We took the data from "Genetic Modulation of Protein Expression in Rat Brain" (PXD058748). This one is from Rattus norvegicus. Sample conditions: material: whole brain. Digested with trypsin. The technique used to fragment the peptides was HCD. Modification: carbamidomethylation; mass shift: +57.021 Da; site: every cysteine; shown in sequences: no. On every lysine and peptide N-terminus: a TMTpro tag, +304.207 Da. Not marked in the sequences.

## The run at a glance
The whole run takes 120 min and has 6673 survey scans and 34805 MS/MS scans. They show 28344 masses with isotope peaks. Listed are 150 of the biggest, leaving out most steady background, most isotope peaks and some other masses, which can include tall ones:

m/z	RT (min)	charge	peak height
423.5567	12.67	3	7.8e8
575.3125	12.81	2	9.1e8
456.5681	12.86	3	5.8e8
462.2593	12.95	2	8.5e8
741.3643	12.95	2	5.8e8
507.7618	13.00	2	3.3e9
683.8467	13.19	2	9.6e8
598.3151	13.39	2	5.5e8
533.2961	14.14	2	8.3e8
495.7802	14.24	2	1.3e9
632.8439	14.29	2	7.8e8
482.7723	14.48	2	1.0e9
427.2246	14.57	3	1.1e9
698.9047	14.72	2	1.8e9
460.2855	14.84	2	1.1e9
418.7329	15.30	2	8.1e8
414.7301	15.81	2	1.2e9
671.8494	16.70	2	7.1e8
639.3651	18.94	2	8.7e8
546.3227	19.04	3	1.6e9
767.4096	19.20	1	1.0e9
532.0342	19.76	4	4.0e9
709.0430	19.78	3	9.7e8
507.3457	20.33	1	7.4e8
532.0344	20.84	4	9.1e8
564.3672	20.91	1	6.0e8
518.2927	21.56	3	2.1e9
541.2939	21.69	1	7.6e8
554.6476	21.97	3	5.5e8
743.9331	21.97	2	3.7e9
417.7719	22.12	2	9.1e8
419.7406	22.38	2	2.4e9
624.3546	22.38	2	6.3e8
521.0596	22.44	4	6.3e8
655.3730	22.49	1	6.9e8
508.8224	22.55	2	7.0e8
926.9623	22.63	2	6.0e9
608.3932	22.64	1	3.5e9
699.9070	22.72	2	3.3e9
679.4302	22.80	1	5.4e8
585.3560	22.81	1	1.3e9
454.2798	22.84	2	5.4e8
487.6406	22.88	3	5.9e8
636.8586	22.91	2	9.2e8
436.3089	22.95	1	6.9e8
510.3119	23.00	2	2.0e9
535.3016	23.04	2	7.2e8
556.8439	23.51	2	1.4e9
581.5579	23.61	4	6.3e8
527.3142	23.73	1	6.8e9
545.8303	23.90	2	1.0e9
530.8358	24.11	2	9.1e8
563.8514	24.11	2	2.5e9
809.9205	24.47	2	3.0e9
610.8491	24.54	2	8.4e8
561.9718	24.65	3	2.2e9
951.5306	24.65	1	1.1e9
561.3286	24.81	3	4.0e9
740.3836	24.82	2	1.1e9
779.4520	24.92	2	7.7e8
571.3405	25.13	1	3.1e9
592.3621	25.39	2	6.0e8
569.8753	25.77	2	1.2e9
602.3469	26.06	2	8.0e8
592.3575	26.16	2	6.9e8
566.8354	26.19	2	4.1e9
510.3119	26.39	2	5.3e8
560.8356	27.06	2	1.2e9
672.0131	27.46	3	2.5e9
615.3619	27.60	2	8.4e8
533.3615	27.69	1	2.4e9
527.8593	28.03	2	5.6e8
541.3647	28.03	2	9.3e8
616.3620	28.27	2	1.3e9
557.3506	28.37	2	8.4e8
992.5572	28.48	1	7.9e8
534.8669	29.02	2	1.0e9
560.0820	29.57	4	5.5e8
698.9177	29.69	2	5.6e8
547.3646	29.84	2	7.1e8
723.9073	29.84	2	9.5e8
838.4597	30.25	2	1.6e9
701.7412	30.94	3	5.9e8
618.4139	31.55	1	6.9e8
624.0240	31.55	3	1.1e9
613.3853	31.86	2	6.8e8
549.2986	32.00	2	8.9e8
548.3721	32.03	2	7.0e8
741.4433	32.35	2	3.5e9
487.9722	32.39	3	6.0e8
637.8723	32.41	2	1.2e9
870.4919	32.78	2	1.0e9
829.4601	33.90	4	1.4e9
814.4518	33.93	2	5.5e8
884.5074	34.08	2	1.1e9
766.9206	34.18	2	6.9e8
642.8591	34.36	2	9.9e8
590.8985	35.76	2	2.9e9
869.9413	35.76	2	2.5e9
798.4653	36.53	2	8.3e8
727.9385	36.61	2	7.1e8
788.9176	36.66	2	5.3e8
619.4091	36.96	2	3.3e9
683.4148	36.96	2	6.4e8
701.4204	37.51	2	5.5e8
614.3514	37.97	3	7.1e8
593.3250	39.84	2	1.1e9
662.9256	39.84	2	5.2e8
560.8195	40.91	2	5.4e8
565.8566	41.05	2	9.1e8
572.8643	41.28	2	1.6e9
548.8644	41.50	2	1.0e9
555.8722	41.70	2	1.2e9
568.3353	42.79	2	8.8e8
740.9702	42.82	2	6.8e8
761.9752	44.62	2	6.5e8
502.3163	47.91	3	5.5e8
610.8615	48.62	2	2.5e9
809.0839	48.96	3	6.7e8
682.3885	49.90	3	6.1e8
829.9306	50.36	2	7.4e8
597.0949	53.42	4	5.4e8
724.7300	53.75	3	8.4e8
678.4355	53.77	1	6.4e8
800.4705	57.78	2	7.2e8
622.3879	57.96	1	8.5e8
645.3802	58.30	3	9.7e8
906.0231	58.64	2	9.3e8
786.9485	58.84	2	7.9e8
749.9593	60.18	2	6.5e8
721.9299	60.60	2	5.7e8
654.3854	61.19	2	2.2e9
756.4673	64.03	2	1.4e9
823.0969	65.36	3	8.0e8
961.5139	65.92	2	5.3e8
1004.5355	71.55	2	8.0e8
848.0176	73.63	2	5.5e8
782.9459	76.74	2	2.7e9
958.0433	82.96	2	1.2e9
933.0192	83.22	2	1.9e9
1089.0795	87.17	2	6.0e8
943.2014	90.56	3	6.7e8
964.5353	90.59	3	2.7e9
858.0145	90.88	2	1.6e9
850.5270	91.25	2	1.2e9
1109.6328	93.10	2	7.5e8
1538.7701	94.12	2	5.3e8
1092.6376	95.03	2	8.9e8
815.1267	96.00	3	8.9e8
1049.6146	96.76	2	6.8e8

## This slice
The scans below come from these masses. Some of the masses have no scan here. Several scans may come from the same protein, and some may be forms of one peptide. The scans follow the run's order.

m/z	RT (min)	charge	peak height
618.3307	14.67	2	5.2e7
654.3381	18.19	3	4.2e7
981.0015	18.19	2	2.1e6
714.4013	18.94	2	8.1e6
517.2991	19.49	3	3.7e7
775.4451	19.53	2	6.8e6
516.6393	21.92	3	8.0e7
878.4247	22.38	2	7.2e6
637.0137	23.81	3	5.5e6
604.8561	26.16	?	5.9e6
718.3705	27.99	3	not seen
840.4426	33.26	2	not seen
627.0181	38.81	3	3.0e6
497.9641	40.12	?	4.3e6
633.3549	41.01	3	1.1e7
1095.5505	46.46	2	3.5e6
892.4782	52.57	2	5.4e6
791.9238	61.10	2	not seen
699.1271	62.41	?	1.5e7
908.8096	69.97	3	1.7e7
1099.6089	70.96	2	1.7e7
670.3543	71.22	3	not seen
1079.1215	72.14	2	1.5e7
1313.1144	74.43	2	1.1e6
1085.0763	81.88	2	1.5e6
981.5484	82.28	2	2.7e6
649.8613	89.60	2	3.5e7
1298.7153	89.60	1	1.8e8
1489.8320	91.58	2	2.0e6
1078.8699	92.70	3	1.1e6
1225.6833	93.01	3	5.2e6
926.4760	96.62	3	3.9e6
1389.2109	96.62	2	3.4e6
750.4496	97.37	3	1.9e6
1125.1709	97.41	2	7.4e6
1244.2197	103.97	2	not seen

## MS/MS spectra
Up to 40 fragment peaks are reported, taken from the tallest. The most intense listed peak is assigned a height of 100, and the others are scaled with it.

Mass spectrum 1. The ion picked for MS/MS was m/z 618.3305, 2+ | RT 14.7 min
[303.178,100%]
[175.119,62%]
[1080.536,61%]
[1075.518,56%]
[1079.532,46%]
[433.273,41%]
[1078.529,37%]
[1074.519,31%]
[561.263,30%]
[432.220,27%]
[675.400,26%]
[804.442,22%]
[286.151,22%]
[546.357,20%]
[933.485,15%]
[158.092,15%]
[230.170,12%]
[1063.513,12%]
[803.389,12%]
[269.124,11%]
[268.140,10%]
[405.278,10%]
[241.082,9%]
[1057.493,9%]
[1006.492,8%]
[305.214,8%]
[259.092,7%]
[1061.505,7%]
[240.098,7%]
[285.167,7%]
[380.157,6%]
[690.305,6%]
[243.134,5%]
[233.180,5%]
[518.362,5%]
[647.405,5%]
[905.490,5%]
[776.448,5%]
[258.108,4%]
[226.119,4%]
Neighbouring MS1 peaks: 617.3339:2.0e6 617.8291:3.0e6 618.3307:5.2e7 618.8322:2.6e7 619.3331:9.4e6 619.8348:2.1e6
Best candidate: QLEEEQR - 0.99
Assignments:
175.12,y1
303.18,y2
432.22,y3
561.26,y4
690.31,y5
803.39,y6
433.27,b1
546.36,b2
675.40,b3
804.44,b4
933.49,b5
158.09,y1-NH3
285.17,y2-H2O
286.15,y2-NH3
405.28,a1
518.36,a2
647.41,a3
776.45,a4
905.49,a5
240.10,internal EQ-H2O
241.08,internal EE-H2O
243.13,internal LE
258.11,internal EQ
259.09,internal EE
305.21,whole tag

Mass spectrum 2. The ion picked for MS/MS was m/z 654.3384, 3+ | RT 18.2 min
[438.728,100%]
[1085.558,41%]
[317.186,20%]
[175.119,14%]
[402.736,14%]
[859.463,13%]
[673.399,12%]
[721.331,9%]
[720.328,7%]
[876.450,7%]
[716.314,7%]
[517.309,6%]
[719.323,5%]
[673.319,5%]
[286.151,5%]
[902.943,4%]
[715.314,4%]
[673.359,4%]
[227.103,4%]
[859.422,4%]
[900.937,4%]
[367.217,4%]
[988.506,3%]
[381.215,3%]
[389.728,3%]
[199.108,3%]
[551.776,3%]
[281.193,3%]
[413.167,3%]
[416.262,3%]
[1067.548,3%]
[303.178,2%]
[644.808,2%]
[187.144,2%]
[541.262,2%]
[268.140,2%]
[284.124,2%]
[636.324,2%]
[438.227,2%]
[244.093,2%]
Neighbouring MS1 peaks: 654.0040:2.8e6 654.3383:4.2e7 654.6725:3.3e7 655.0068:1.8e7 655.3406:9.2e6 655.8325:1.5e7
Best candidate: RGDGADPEGEGVTLQR - 0.99
Assignments:
175.12,y1
303.18,y2
416.26,y3
517.31,y4
673.40,y6
859.46,y8
988.51,y9
1085.56,y10
317.19,b3^2
381.22,b5^2
876.45,b6
438.73,b6^2
551.78,b8^2
644.81,b10^2
673.32,b11^2
286.15,y2-NH3
1067.55,y10-H2O
673.36,b4-NH3
859.42,b6-NH3
199.11,internal PE-CO
227.10,internal PE
244.09,internal DGA
284.12,internal ADP
413.17,internal ADPE

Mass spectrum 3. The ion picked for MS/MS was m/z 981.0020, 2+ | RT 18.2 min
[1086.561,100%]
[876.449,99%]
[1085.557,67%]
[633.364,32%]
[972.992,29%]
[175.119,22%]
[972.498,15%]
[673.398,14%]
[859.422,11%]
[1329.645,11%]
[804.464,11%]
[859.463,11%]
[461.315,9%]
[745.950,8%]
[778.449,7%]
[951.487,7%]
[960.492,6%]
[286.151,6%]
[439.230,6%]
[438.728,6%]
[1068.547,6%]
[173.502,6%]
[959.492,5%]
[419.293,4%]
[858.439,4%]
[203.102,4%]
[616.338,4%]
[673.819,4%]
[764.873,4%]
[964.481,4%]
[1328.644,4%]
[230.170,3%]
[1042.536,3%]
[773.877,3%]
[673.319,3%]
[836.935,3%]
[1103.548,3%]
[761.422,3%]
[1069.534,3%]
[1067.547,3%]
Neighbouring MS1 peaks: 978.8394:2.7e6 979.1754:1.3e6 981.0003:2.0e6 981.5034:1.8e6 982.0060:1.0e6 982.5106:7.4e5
The same neutral mass as scan 2, at another charge and at about the same time. Recurring here: that scan's b6, b11^2, y1, y6, y8 and y10.
Best candidate: RGDGADPEGEGVTLQR - 0.99
Assignments:
175.12,y1
673.40,y6
859.46,y8
1085.56,y10
1328.64,y13
461.32,b1
633.36,b3
761.42,b5
876.45,b6
673.32,b11^2
286.15,y2-NH3
1067.55,y10-H2O
616.34,b3-NH3
858.44,b6-H2O
859.42,b6-NH3
972.50,prec-NH3^2
673.82,b11^2+i
972.99,prec-NH3^2+i

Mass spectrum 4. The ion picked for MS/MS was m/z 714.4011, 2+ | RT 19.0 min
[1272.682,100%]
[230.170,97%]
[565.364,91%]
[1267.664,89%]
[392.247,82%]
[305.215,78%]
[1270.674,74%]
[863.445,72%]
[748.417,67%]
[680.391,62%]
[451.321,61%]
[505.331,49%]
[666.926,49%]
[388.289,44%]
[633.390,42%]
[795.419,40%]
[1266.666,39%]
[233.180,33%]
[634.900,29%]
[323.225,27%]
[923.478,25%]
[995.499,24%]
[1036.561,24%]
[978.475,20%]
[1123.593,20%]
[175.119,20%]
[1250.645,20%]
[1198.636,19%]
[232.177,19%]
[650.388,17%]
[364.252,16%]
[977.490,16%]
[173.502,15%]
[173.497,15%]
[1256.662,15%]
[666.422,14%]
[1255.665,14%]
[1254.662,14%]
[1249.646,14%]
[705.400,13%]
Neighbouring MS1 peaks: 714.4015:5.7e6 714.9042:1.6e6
Best candidate: SLQDDNK - 0.99
Assignments:
451.32,y1
565.36,y2
680.39,y3
795.42,y4
923.48,y5
1036.56,y6
392.25,b1
505.33,b2
633.39,b3
748.42,b4
863.45,b5
977.49,b6
364.25,a1
705.40,prec-H2O^2
305.22,whole tag

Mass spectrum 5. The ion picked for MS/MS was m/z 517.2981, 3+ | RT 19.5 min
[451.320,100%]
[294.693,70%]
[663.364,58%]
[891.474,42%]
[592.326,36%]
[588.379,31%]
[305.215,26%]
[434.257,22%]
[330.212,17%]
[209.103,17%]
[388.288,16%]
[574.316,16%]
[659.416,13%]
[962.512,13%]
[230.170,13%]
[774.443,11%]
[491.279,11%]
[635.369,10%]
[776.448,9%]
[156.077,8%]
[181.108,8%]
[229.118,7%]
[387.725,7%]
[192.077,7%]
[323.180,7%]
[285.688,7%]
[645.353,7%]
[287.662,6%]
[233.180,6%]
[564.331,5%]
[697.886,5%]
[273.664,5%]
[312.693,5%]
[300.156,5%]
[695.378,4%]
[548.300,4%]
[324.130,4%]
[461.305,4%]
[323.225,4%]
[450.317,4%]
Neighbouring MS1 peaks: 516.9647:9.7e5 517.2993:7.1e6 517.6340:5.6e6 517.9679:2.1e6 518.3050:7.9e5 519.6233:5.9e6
Best candidate: EGTALDAHK - 0.99
Assignments:
451.32,y1
588.38,y2
294.69,y2^2
659.42,y3
330.21,y3^2
774.44,y4
387.73,y4^2
434.26,b1
491.28,b2
592.33,b3
663.36,b4
776.45,b5
891.47,b6
962.51,b7
574.32,b3-H2O
645.35,b4-H2O
564.33,a3
635.37,a4
181.11,internal AH-CO
209.10,internal AH
229.12,internal LD
300.16,internal ALD
324.13,internal DAH
305.22,whole tag

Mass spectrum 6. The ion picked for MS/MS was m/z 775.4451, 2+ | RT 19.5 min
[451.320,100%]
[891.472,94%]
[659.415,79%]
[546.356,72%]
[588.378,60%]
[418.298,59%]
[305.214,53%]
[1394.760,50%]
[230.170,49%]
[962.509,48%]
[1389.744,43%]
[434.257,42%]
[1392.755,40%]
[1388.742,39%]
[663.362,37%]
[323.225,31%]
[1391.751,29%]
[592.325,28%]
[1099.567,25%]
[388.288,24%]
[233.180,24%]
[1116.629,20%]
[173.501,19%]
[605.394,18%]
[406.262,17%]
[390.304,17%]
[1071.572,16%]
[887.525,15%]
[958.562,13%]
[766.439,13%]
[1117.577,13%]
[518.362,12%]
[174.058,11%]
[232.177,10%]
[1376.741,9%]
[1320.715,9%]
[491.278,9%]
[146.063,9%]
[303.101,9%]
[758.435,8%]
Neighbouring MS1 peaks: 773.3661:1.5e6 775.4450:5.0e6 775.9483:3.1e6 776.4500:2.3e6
The same neutral mass as scan 5, in a different charge state and at about the same time. The peaks in common include scan 5's b2, b3, b4, b6, b7, y1, y2 and y3.
Best candidate: EGTALDAHK - 0.99
Assignments:
451.32,y1
588.38,y2
659.42,y3
887.53,y5
958.56,y6
1116.63,y8
434.26,b1
491.28,b2
592.33,b3
663.36,b4
891.47,b6
962.51,b7
1099.57,b8
758.44,b5-H2O
406.26,a1
1071.57,a8
766.44,prec-H2O^2
305.21,whole tag

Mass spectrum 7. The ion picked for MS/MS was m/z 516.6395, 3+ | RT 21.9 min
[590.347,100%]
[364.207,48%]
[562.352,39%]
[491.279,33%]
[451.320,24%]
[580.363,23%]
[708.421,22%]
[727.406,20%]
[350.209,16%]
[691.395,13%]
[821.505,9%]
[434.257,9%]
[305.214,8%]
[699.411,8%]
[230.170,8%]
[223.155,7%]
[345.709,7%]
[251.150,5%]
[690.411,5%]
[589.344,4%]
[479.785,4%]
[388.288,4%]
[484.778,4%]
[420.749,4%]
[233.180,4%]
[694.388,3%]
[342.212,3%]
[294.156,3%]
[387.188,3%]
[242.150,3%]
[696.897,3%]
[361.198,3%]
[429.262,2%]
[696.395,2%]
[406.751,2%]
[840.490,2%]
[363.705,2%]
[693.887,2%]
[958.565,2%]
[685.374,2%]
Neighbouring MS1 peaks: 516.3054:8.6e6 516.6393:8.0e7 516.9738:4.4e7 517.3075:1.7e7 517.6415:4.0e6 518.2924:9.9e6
Best candidate: EGVHIQEK - 0.99
Assignments:
451.32,y1
580.36,y2
708.42,y3
821.51,y4
958.57,y5
479.79,y5^2
434.26,b1
491.28,b2
590.35,b3
727.41,b4
364.21,b4^2
840.49,b5
420.75,b5^2
484.78,b6^2
690.41,y3-H2O
691.40,y3-NH3
345.71,y3-H2O^2
562.35,a3
699.41,a4
223.16,internal HI-CO
242.15,internal IQ
251.15,internal HI
294.16,internal GVH
305.21,whole tag

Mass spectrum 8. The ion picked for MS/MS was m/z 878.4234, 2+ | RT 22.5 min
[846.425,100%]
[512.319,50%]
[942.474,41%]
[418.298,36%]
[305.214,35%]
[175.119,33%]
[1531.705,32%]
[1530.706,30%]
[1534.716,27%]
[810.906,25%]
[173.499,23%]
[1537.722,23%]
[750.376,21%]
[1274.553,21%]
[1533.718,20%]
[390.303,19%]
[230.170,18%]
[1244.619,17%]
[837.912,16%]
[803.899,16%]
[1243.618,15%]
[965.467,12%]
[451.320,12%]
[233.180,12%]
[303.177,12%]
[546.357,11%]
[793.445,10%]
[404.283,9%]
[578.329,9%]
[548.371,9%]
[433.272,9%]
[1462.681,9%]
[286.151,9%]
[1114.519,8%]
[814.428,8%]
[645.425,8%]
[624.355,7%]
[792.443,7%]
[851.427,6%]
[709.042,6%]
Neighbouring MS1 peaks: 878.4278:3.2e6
Best candidate: LCGDTNLNNM(ox)QR - 0.99
Assignments:
175.12,y1
303.18,y2
418.30,b1
578.33,b2
750.38,b4
851.43,b5
965.47,b6
286.15,y2-NH3
942.47,y8-CH4SO
1114.52,y10-CH4SO
1274.55,y11-CH4SO
390.30,a1
846.43,prec-CH4SO^2
305.21,whole tag

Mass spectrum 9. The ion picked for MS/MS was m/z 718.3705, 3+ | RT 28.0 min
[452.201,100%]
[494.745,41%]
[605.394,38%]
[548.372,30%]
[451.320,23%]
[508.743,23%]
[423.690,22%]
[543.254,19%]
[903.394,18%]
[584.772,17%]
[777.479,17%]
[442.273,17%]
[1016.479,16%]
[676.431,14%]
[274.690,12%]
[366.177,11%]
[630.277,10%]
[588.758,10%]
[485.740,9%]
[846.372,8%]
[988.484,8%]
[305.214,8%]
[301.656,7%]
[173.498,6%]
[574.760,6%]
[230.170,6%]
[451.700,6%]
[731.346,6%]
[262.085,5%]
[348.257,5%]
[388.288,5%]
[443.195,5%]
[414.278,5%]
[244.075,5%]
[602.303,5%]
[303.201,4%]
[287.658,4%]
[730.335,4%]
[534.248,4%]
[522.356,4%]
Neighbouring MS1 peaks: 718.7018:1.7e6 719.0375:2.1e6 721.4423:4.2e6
Best candidate: HCEDGICTVTAGPK - 0.99
Assignments:
451.32,y1
548.37,y2
274.69,y2^2
605.39,y3
303.20,y3^2
676.43,y4
777.48,y5
442.27,b1
602.30,b2
301.66,b2^2
731.35,b3
366.18,b3^2
846.37,b4
423.69,b4^2
903.39,b5
452.20,b5^2
1016.48,b6
508.74,b6^2
588.76,b7^2
443.20,b5-H2O^2
630.28,b8-H2O^2
730.34,b10-H2O^2
414.28,a1
988.48,a6
244.08,internal CT-H2O
262.09,internal CT
305.21,whole tag

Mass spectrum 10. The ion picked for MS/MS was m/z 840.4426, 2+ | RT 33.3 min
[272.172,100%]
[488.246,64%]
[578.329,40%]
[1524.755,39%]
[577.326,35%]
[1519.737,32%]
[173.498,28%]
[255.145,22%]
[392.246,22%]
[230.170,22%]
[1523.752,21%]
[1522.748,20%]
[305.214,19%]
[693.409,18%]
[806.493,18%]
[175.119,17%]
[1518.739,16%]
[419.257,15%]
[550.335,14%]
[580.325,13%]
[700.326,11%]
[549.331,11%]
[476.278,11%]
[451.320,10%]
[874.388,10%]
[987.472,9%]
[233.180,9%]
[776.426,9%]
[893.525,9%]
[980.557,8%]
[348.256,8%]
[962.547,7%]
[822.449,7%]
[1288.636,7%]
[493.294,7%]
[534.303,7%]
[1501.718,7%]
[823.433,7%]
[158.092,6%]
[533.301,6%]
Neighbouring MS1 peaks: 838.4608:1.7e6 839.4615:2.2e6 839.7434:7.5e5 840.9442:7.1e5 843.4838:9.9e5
Best candidate: STSLLSSPDSEPR - 0.99
Assignments:
175.12,y1
272.17,y2
488.25,y4
700.33,y6
874.39,y8
987.47,y9
1288.64,y12
392.25,b1
493.29,b2
580.33,b3
693.41,b4
806.49,b5
893.53,b6
980.56,b7
158.09,y1-NH3
255.15,y2-NH3
962.55,b7-H2O
305.21,whole tag

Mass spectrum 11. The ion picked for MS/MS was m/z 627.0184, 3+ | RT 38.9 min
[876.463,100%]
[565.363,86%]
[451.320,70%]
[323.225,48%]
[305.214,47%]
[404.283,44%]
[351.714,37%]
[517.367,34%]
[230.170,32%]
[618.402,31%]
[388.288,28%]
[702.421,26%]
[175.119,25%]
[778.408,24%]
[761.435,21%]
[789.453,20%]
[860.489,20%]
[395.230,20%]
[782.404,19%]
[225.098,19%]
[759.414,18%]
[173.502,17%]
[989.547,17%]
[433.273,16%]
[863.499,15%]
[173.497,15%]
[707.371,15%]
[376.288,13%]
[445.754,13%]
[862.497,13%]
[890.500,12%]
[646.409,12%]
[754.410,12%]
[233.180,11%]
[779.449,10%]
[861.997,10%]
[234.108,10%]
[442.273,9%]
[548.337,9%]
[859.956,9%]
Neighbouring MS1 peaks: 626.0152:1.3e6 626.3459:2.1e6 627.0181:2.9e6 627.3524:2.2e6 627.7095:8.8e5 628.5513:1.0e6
Best candidate: VLEDDITSHNK - 0.99
Assignments:
451.32,y1
565.36,y2
702.42,y3
351.71,y3^2
789.45,y4
395.23,y4^2
890.50,y5
445.75,y5^2
404.28,b1
517.37,b2
646.41,b3
761.44,b4
876.46,b5
989.55,b6
548.34,y2-NH3
376.29,a1
225.10,internal SH
305.21,whole tag

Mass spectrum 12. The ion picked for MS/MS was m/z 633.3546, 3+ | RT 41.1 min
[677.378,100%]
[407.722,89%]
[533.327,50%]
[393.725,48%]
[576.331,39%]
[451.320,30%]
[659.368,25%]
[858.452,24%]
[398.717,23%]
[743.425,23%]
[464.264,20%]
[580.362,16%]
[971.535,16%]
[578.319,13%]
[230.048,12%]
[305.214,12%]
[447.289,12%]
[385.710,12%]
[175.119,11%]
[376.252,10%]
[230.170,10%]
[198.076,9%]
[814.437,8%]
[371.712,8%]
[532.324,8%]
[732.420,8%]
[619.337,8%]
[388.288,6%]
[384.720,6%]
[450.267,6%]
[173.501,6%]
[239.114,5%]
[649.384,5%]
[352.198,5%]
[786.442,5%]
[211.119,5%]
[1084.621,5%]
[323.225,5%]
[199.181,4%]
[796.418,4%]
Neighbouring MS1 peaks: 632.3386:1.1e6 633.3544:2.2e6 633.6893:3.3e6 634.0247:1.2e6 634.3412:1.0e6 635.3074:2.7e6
Best candidate: AAETHLIDYEK - 0.99
Assignments:
451.32,y1
580.36,y2
743.43,y3
858.45,y4
971.54,y5
1084.62,y6
376.25,b1
447.29,b2
576.33,b3
677.38,b4
814.44,b5
407.72,b5^2
464.26,b6^2
578.32,b8^2
659.37,b4-H2O
398.72,b5-H2O^2
649.38,a4
786.44,a5
211.12,internal TH-CO
239.11,internal TH
352.20,internal THL
305.21,whole tag

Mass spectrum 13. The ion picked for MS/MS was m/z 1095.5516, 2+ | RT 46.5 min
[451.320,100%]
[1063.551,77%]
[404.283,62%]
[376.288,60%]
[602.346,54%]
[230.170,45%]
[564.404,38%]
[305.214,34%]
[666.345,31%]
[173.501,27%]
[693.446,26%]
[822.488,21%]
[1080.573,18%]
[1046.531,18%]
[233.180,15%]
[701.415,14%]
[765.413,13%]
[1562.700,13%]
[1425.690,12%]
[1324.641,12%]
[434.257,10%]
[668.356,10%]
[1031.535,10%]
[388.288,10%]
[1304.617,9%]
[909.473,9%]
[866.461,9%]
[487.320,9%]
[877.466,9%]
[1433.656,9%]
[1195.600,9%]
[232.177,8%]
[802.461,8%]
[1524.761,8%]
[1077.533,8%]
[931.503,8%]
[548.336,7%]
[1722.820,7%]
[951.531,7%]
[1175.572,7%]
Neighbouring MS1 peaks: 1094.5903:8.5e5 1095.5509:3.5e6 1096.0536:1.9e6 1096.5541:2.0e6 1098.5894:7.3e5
Best candidate: VM(ox)DVTEDEEEEIK - 0.99
Assignments:
451.32,y1
564.40,y2
693.45,y3
822.49,y4
951.53,y5
1080.57,y6
1195.60,y7
1324.64,y8
1425.69,y9
1524.76,y10
404.28,b1
666.35,b3
765.41,b4
866.46,b5
1063.55,y6-NH3
1722.82,y12-CH4SO
487.32,b2-CH4SO
602.35,b3-CH4SO
701.42,b4-CH4SO
802.46,b5-CH4SO
931.50,b6-CH4SO
1046.53,b7-CH4SO
1175.57,b8-CH4SO
1304.62,b9-CH4SO
1433.66,b10-CH4SO
1562.70,b11-CH4SO
376.29,a1
305.21,whole tag

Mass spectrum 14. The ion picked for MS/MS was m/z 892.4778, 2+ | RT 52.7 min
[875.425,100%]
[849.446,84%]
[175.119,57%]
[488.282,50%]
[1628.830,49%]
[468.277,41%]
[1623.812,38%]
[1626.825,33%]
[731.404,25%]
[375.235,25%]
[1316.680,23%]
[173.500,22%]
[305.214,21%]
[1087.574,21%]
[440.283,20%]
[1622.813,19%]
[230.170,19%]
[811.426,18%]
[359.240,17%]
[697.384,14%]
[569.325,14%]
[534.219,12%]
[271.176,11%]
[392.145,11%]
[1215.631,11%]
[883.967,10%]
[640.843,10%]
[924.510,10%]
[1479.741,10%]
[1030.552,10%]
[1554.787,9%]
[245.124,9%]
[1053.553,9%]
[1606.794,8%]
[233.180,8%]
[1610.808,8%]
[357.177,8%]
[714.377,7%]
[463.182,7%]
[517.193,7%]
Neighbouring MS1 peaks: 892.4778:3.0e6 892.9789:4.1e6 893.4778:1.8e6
Best candidate: YTQGGLENLELSR - 0.99
Assignments:
175.12,y1
375.24,y3
731.40,y6
1030.55,y9
1087.57,y10
1215.63,y11
1316.68,y12
468.28,b1
569.33,b2
697.38,b3
811.43,b5
924.51,b6
1053.55,b7
245.12,y2-NH3
714.38,y6-NH3
440.28,a1
883.97,prec-NH3^2
357.18,internal LEN
305.21,whole tag

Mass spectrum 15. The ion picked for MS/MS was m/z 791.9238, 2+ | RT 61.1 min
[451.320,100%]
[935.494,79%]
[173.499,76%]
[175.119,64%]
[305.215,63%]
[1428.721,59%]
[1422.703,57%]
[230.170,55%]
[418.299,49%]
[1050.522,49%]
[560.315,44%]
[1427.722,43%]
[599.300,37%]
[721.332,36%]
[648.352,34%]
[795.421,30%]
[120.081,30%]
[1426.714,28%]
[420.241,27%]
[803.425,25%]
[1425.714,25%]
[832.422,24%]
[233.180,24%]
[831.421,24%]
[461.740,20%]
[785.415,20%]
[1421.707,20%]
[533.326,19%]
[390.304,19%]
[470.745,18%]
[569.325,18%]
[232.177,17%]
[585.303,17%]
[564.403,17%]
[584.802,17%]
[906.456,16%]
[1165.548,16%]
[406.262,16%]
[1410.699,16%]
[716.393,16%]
Best candidate: LDDFVETGNIR - 0.99
Assignments:
175.12,y1
560.32,y5
935.49,y8
1050.52,y9
1165.55,y10
418.30,b1
533.33,b2
648.35,b3
795.42,b4
390.30,a1
120.08,imm. F
305.22,whole tag

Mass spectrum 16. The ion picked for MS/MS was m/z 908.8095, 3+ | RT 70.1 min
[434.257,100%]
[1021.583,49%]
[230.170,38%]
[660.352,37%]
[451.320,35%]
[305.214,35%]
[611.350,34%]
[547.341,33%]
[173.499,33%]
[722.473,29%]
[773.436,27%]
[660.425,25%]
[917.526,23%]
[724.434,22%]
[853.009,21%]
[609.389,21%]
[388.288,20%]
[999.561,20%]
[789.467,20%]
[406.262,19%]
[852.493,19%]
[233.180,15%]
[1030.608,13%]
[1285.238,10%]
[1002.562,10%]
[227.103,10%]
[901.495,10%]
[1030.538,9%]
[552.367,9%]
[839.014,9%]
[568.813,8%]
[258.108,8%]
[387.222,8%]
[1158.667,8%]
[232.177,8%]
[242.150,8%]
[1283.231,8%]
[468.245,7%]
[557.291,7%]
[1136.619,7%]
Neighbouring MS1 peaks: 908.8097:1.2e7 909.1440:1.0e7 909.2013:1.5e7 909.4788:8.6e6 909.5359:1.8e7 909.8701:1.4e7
Best candidate: EPEIQETLQSEHFQLCK - 0.99
Assignments:
451.32,y1
611.35,y2
724.43,y3
852.49,y4
999.56,y5
1136.62,y6
568.81,y6^2
434.26,b1
660.35,b3
773.44,b4
901.50,b5
1030.54,b6
406.26,a1
227.10,internal PE
242.15,internal IQ
258.11,internal QE
468.25,internal PEIQ
305.21,whole tag

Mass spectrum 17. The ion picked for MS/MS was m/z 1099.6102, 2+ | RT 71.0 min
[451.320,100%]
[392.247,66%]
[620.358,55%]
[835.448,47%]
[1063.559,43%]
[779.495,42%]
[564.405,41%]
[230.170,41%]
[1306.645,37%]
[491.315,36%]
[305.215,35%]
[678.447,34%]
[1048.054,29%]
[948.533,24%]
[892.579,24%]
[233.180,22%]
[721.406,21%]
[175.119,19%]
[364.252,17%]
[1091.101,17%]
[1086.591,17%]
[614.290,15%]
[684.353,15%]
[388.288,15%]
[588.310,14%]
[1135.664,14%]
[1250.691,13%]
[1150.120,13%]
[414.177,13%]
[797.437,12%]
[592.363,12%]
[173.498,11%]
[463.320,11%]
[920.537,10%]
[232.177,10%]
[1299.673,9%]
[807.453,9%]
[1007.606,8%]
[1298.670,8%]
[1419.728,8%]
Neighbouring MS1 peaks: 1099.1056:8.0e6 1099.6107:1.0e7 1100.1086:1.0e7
Best candidate: SVETNIDQDITNLK - 0.99
Assignments:
451.32,y1
564.41,y2
678.45,y3
779.50,y4
892.58,y5
1007.61,y6
1135.66,y7
1250.69,y8
392.25,b1
491.32,b2
620.36,b3
721.41,b4
835.45,b5
948.53,b6
1063.56,b7
1306.65,b9
1419.73,b10
364.25,a1
463.32,a2
592.36,a3
807.45,a5
920.54,a6
1091.10,prec-NH3^2
305.22,whole tag

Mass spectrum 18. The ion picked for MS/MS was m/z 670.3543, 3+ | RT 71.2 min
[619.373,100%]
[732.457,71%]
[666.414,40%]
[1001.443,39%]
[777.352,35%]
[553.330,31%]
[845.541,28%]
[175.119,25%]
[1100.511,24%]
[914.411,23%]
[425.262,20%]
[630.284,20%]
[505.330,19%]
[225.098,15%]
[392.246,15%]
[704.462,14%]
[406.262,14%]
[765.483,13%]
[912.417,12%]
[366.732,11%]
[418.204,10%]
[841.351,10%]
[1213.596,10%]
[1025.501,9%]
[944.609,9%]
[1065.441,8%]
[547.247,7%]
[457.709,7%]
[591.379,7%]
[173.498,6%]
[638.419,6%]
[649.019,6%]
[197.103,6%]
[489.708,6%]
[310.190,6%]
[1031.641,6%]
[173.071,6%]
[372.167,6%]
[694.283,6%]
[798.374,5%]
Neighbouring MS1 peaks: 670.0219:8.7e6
Best candidate: SLNLLVSHFM(ox)ENER - 0.99
Assignments:
175.12,y1
418.20,y3
547.25,y4
694.28,y5
841.35,y6
489.71,y7^2
1065.44,y8
392.25,b1
505.33,b2
619.37,b3
732.46,b4
845.54,b5
944.61,b6
1031.64,b7
630.28,y5-CH4SO
777.35,y6-CH4SO
914.41,y7-CH4SO
457.71,y7-CH4SO^2
1001.44,y8-CH4SO
1100.51,y9-CH4SO
1213.60,y10-CH4SO
591.38,a3
704.46,a4
649.02,prec-CH4SO^3
197.10,internal SH-CO
225.10,internal SH
372.17,internal SHF

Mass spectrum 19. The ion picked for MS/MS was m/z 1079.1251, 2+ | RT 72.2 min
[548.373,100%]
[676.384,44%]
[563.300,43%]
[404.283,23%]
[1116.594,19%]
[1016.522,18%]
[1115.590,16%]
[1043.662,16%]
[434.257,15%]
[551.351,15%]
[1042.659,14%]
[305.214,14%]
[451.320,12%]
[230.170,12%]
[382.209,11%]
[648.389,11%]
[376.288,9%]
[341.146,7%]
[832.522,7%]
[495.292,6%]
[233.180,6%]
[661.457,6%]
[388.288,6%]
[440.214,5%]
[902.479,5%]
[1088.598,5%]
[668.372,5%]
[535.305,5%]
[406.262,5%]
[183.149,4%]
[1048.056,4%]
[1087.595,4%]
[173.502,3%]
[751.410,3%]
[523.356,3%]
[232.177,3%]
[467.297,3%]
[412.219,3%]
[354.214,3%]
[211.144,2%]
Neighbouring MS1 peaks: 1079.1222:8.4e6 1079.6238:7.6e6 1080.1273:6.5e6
Best candidate: EELPENVPIGNIPK - 0.99
Assignments:
451.32,y1
548.37,y2
661.46,y3
832.52,y5
1042.66,y7
434.26,b1
563.30,b2
676.38,b3
902.48,b5
1016.52,b6
1115.59,b7
406.26,a1
535.31,a2
648.39,a3
1087.60,a7
183.15,internal LP-CO
211.14,internal LP
341.15,internal PEN
382.21,internal PIGN
440.21,internal PENV
495.29,internal PIGNI
305.21,whole tag
1043.66,y7+i
1116.59,b7+i

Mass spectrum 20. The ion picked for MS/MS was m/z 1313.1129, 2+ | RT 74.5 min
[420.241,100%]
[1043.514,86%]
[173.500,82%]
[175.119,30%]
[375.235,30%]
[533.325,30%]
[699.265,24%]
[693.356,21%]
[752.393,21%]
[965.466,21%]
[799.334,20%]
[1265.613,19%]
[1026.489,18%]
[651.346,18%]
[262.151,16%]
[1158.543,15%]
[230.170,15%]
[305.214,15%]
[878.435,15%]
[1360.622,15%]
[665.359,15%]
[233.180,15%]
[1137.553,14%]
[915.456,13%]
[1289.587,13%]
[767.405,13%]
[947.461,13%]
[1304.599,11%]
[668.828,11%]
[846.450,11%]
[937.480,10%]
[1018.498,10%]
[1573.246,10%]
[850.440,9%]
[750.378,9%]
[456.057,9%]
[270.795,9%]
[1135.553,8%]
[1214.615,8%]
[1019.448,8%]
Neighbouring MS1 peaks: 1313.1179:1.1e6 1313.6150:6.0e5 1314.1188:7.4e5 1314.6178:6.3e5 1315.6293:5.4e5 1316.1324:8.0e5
Best candidate: DLCGQSATQAMDQYTFELSR - 0.99
Assignments:
175.12,y1
262.15,y2
375.24,y3
651.35,y5
752.39,y6
915.46,y7
1043.51,y8
1158.54,y9
1289.59,y10
1360.62,y11
420.24,b1
533.33,b2
693.36,b3
750.38,b4
878.44,b5
965.47,b6
1137.55,b8
1265.61,b9
1026.49,y8-NH3
947.46,b6-H2O
1018.50,b7-H2O
665.36,a3
850.44,a5
1304.60,prec-NH3^2
305.21,whole tag

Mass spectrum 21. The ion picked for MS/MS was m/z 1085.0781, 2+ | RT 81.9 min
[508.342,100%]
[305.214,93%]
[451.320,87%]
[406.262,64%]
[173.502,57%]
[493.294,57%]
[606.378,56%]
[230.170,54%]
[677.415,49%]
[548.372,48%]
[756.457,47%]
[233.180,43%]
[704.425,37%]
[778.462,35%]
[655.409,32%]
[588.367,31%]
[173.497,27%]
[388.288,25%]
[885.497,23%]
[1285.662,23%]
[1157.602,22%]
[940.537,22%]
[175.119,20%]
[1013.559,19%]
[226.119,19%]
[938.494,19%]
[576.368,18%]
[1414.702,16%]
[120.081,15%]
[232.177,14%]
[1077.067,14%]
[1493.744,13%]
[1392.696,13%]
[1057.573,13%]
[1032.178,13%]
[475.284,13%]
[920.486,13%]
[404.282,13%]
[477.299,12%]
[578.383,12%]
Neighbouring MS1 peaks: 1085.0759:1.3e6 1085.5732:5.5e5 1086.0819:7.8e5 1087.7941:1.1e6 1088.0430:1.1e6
Best candidate: TSLATCFAQETFGK - 0.99
Assignments:
451.32,y1
508.34,y2
655.41,y3
756.46,y4
885.50,y5
1013.56,y6
406.26,b1
493.29,b2
606.38,b3
677.42,b4
778.46,b5
938.49,b6
475.28,b2-H2O
588.37,b3-H2O
920.49,b6-H2O
578.38,a3
120.08,imm. F
305.21,whole tag

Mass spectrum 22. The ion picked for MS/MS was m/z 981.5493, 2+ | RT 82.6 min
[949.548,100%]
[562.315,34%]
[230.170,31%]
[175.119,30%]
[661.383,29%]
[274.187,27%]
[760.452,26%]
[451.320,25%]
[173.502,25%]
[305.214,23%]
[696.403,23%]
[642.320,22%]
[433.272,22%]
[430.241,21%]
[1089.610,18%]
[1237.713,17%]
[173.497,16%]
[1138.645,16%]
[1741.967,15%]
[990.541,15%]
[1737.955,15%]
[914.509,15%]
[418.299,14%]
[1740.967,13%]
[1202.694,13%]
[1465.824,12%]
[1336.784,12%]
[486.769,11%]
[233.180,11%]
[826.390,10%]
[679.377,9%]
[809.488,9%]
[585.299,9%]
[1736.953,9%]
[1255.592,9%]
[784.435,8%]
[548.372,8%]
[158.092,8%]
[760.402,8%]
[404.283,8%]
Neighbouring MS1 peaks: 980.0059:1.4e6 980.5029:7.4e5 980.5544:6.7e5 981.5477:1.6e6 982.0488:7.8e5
Best candidate: QEVVTEVIPM(ox)LEVR - 0.99
Assignments:
175.12,y1
274.19,y2
760.40,y6
433.27,b1
562.32,b2
661.38,b3
760.45,b4
990.54,b6
1089.61,b7
1202.69,b8
158.09,y1-NH3
696.40,y6-CH4SO
809.49,y7-CH4SO
1138.65,y10-CH4SO
1237.71,y11-CH4SO
1336.78,y12-CH4SO
1465.82,y13-CH4SO
949.55,prec-CH4SO^2
305.21,whole tag

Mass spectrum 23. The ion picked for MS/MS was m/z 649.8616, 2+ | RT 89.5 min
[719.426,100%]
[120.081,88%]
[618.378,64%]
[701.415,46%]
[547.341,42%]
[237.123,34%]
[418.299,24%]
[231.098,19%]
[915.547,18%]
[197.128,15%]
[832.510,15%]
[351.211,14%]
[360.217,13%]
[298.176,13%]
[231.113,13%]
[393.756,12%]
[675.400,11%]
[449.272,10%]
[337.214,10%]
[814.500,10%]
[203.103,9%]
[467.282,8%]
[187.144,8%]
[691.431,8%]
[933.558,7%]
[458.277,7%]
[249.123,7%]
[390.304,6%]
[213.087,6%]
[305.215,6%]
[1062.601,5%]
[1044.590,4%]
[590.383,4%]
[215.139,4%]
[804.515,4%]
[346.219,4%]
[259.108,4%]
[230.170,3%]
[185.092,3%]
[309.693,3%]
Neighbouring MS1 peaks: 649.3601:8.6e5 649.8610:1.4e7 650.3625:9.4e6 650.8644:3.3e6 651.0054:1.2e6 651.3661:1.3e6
Best candidate: LEATITEFA - 0.99
Assignments:
237.12,y2
418.30,b1
547.34,b2
618.38,b3
719.43,b4
832.51,b5
933.56,b6
1062.60,b7
701.42,b4-H2O
814.50,b5-H2O
915.55,b6-H2O
1044.59,b7-H2O
390.30,a1
590.38,a3
691.43,a4
804.52,a5
187.14,internal TI-CO
197.13,internal TI-H2O
203.10,internal TE-CO
213.09,internal TE-H2O
215.14,internal TI
231.10,internal TE
120.08,imm. F
305.22,whole tag

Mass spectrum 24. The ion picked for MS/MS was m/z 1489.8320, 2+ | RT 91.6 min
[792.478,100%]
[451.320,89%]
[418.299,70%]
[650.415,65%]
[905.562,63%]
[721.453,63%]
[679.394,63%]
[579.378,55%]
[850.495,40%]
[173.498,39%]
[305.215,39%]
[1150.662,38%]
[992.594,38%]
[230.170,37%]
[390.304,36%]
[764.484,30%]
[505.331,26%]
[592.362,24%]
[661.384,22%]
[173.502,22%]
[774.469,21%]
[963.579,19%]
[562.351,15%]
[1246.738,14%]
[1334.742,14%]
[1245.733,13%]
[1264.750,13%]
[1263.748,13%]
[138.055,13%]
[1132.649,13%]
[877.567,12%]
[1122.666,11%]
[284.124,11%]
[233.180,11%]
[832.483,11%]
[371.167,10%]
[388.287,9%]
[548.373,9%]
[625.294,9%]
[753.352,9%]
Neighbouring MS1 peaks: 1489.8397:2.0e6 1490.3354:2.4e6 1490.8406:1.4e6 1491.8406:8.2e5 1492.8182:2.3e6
Best candidate: LSSSLISGTLPDAVNQQLEAAQK - 0.99
Assignments:
451.32,y1
579.38,y2
650.42,y3
721.45,y4
850.50,y5
963.58,y6
418.30,b1
505.33,b2
592.36,b3
679.39,b4
792.48,b5
905.56,b6
992.59,b7
1150.66,b9
1263.75,b10
562.35,y2-NH3
832.48,y5-H2O
661.38,b4-H2O
774.47,b5-H2O
1132.65,b9-H2O
1245.73,b10-H2O
390.30,a1
764.48,a5
877.57,a6
1122.67,a9
284.12,internal PDA
371.17,internal NQQ
625.29,internal PDAVNQ
305.22,whole tag
1246.74,b10-H2O+i
1264.75,b10+i

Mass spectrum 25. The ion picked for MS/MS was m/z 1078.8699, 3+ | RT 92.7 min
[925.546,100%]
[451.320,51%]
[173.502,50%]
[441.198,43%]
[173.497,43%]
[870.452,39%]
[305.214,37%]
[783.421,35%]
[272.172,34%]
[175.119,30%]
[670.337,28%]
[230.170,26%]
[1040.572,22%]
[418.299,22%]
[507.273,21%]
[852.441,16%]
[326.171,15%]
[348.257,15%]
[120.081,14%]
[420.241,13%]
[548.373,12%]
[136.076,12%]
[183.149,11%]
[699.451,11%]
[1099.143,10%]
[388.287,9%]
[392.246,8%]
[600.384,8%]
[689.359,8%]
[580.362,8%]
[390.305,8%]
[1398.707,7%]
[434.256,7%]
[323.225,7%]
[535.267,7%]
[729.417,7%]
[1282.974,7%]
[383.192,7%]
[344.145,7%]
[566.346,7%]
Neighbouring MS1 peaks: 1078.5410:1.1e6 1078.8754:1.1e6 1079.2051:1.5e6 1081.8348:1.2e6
Best candidate: SDYISPLDDLAFDM(ox)YQDPEVAQIIR - 0.90
Assignments:
175.12,y1
600.38,y5
699.45,y6
925.55,y8
1040.57,y9
392.25,b1
507.27,b2
670.34,b3
783.42,b4
870.45,b5
852.44,b5-H2O
326.17,internal PLD
344.15,internal LDD
441.20,internal PLDD
120.08,imm. F
136.08,imm. Y
305.21,whole tag

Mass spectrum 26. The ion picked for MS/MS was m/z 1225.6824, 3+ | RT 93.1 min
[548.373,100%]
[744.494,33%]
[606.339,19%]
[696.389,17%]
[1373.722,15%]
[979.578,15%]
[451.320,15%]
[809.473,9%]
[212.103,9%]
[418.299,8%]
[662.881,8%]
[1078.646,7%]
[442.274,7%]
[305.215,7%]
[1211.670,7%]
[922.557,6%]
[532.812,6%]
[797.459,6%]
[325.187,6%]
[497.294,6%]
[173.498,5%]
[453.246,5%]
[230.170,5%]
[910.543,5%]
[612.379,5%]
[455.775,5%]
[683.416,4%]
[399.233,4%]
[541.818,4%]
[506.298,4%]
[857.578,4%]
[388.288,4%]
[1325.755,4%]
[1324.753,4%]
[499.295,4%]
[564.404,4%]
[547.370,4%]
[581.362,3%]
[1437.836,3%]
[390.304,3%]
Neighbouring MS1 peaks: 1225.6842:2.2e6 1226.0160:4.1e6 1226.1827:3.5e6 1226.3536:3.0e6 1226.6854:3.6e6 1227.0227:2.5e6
Best candidate: HGLANLTAELLQQGANPNLQTEEALPVPK - 0.99
Assignments:
451.32,y1
548.37,y2
744.49,y4
857.58,y5
442.27,b1
499.30,b2
612.38,b3
683.42,b4
797.46,b5
399.23,b5^2
910.54,b6
455.78,b6^2
506.30,b7^2
541.82,b8^2
1211.67,b9
606.34,b9^2
1324.75,b10
662.88,b10^2
1437.84,b11
497.29,b7-H2O^2
532.81,b8-H2O^2
212.10,internal NP
325.19,internal PNL
453.25,internal PNLQ
305.22,whole tag
1325.76,b10+i

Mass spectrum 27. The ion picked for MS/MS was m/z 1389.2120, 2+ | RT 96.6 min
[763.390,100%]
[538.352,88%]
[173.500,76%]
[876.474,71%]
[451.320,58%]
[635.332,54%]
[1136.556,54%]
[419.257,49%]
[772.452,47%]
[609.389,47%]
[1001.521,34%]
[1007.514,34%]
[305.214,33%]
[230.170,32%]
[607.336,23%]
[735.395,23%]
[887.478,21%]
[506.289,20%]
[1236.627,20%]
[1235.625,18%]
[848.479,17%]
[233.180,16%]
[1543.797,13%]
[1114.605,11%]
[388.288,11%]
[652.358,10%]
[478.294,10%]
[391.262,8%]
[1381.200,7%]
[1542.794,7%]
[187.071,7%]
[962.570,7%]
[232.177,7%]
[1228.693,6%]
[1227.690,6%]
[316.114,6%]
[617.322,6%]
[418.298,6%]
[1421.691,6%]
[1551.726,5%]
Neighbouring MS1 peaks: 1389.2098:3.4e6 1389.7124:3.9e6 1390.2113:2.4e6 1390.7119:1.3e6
Best candidate: NSEQIMEVGEELINDYASK - 0.99
Assignments:
451.32,y1
538.35,y2
609.39,y3
772.45,y4
887.48,y5
1001.52,y6
1114.61,y7
1227.69,y8
1542.79,y11
419.26,b1
506.29,b2
635.33,b3
763.39,b4
876.47,b5
1007.51,b6
1136.56,b7
1235.63,b8
1421.69,b10
617.32,b3-H2O
391.26,a1
478.29,a2
607.34,a3
735.40,a4
848.48,a5
187.07,internal GE
316.11,internal GEE
305.21,whole tag
1228.69,y8+i
1236.63,b8+i
1543.80,y11+i

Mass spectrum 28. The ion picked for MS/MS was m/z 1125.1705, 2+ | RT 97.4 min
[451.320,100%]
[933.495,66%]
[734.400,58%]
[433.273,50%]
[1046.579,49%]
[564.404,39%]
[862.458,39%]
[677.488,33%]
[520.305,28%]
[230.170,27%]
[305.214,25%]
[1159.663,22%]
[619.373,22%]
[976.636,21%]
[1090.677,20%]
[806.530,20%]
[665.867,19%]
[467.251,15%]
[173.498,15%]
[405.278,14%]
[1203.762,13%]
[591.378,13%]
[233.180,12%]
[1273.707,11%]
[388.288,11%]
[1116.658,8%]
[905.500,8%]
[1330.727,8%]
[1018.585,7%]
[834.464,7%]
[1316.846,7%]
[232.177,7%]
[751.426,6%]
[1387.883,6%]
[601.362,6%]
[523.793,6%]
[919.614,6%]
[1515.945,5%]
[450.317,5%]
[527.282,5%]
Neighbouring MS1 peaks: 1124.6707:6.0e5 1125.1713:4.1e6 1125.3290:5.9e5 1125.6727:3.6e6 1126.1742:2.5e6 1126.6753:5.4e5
Best candidate: QSVDQALLNGLELLK - 0.99
Assignments:
451.32,y1
564.40,y2
677.49,y3
806.53,y4
919.61,y5
976.64,y6
1090.68,y7
1203.76,y8
1316.85,y9
1387.88,y10
1515.95,y11
433.27,b1
520.31,b2
619.37,b3
734.40,b4
862.46,b5
933.50,b6
1046.58,b7
1159.66,b8
1273.71,b9
1330.73,b10
601.36,b3-H2O
405.28,a1
591.38,a3
834.46,a5
905.50,a6
1018.59,a7
1116.66,prec-NH3^2
305.21,whole tag

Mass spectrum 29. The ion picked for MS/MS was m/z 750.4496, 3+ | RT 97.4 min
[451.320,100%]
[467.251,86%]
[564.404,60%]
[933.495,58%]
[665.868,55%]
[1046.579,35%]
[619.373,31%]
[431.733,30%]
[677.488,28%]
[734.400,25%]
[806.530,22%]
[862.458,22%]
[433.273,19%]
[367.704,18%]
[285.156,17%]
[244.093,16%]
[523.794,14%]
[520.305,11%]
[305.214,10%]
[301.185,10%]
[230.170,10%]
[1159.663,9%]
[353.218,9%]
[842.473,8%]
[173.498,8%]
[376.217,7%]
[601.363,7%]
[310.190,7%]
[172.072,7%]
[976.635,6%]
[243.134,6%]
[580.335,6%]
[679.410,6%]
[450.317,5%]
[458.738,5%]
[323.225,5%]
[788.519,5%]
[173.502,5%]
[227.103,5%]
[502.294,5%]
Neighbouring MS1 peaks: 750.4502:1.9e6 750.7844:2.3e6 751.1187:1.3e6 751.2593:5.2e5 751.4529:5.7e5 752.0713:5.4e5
The same neutral mass as scan 28, at another charge and at about the same time. Shared peaks include that scan's b6, b7, b8, y1, y2, y3, y4 and y6.
Best candidate: QSVDQALLNGLELLK - 0.99
Assignments:
451.32,y1
564.40,y2
677.49,y3
806.53,y4
976.64,y6
433.27,b1
520.31,b2
619.37,b3
734.40,b4
862.46,b5
933.50,b6
1046.58,b7
1159.66,b8
788.52,y4-H2O
502.29,b2-H2O
601.36,b3-H2O
172.07,internal NG
243.13,internal LE
244.09,internal DQ
285.16,internal LNG
305.21,whole tag

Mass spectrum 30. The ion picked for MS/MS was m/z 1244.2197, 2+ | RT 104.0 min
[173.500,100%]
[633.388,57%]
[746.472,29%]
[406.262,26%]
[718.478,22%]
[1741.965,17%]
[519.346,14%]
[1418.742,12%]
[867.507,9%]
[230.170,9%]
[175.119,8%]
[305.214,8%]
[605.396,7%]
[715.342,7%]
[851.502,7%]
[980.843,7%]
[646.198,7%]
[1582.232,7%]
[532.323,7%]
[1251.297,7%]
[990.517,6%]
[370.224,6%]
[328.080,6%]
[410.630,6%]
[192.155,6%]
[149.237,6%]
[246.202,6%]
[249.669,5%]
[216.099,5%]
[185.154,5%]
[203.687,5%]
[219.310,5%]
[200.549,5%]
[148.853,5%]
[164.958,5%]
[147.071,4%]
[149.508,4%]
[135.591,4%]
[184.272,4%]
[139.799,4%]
Best candidate: TINIPLLTVVEMAQQPFLR - 0.90
Assignments:
175.12,y1
532.32,y4
990.52,y8
1418.74,y12
1741.97,y15
406.26,b1
519.35,b2
633.39,b3
746.47,b4
605.40,a3
718.48,a4
305.21,whole tag

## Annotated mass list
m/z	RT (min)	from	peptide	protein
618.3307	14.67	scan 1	QLEEEQR	Map4k4
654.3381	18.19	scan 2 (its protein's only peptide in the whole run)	RGDGADPEGEGVTLQR	Slc7a5 (rests on one peptide)
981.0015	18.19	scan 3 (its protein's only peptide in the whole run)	RGDGADPEGEGVTLQR	Slc7a5 (rests on one peptide)
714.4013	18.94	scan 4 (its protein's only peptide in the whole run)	SLQDDNK	Bltp2 (rests on one peptide)
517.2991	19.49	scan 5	EGTALDAHK	Ngef
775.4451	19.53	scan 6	EGTALDAHK	Ngef
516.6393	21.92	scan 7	EGVHIQEK	Dst
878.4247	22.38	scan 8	LCGDTNLNNM(ox)QR	Ipo5
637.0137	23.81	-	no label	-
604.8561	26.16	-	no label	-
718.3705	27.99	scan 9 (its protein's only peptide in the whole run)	HCEDGICTVTAGPK	Nfkb1 (rests on one peptide)
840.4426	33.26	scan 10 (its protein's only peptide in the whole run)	STSLLSSPDSEPR	Dcaf6 (rests on one peptide)
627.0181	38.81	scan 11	VLEDDITSHNK	Dst
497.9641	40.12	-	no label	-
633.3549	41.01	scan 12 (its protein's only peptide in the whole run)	AAETHLIDYEK	Entpd5 (rests on one peptide)
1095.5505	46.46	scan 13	VM(ox)DVTEDEEEEIK	Map4k4
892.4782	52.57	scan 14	YTQGGLENLELSR	Emc2
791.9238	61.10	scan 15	LDDFVETGNIR	Scarb2
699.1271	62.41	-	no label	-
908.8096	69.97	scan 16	EPEIQETLQSEHFQLCK	Stxbp5
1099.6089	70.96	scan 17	SVETNIDQDITNLK	Dst
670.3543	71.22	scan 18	SLNLLVSHFM(ox)ENER	Ngef
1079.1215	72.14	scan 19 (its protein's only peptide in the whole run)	EELPENVPIGNIPK	Pcdh9 (rests on one peptide)
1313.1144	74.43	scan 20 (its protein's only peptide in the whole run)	DLCGQSATQAMDQYTFELSR	Gc (rests on one peptide)
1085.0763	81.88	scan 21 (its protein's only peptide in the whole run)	TSLATCFAQETFGK	Rab28 (rests on one peptide)
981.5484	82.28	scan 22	QEVVTEVIPM(ox)LEVR	Stxbp5
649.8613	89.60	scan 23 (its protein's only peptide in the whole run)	LEATITEFA	Txn (rests on one peptide)
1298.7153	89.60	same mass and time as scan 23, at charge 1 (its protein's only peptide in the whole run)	LEATITEFA	Txn (rests on one peptide)
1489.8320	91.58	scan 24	LSSSLISGTLPDAVNQQLEAAQK	Dst
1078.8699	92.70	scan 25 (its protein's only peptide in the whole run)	SDYISPLDDLAFDM(ox)YQDPEVAQIIR	Cep104 (rests on one peptide)
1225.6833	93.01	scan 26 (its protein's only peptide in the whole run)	HGLANLTAELLQQGANPNLQTEEALPVPK	Ankfy1 (rests on one peptide)
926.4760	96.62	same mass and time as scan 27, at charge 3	NSEQIMEVGEELINDYASK	Emc2
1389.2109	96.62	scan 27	NSEQIMEVGEELINDYASK	Emc2
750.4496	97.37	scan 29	QSVDQALLNGLELLK	Dst
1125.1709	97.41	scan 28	QSVDQALLNGLELLK	Dst
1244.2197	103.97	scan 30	TINIPLLTVVEMAQQPFLR	Scarb2

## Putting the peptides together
- Scans 1 and 13: 2 peptides of non-specific serine/threonine protein kinase (Map4k4, A0A0G2K7W4). These scans cover residues 55-67 and 471-477 of its 1382 residues.
- Scans 5, 6 and 18: 2 peptides of Ephexin-1 (Ngef, Q5BKC9). These scans cover residues 282-295 and 428-436 of its 701 residues.
- Scans 7, 11, 17, 24, 28 and 29: 5 peptides of Dystonin (Dst, A0A8I5ZQD4). These scans cover residues 4852-4874, 5639-5649, 5758-5772, 6104-6111 and 6653-6666 of its 7701 residues.
- Scans 14 and 27: 2 peptides of ER membrane protein complex subunit 2 (Emc2, B0BNG0). These scans cover residues 29-47 and 200-212 of its 297 residues.
- Scans 15 and 30: 2 peptides of Lysosome membrane protein 2 (Scarb2, P27615). These scans cover residues 135-153 and 392-402 of its 478 residues.
- Scans 16 and 22: 2 peptides of Syntaxin-binding protein 5 (Stxbp5, Q9WU70). These scans cover residues 35-51 and 534-547 of its 1152 residues.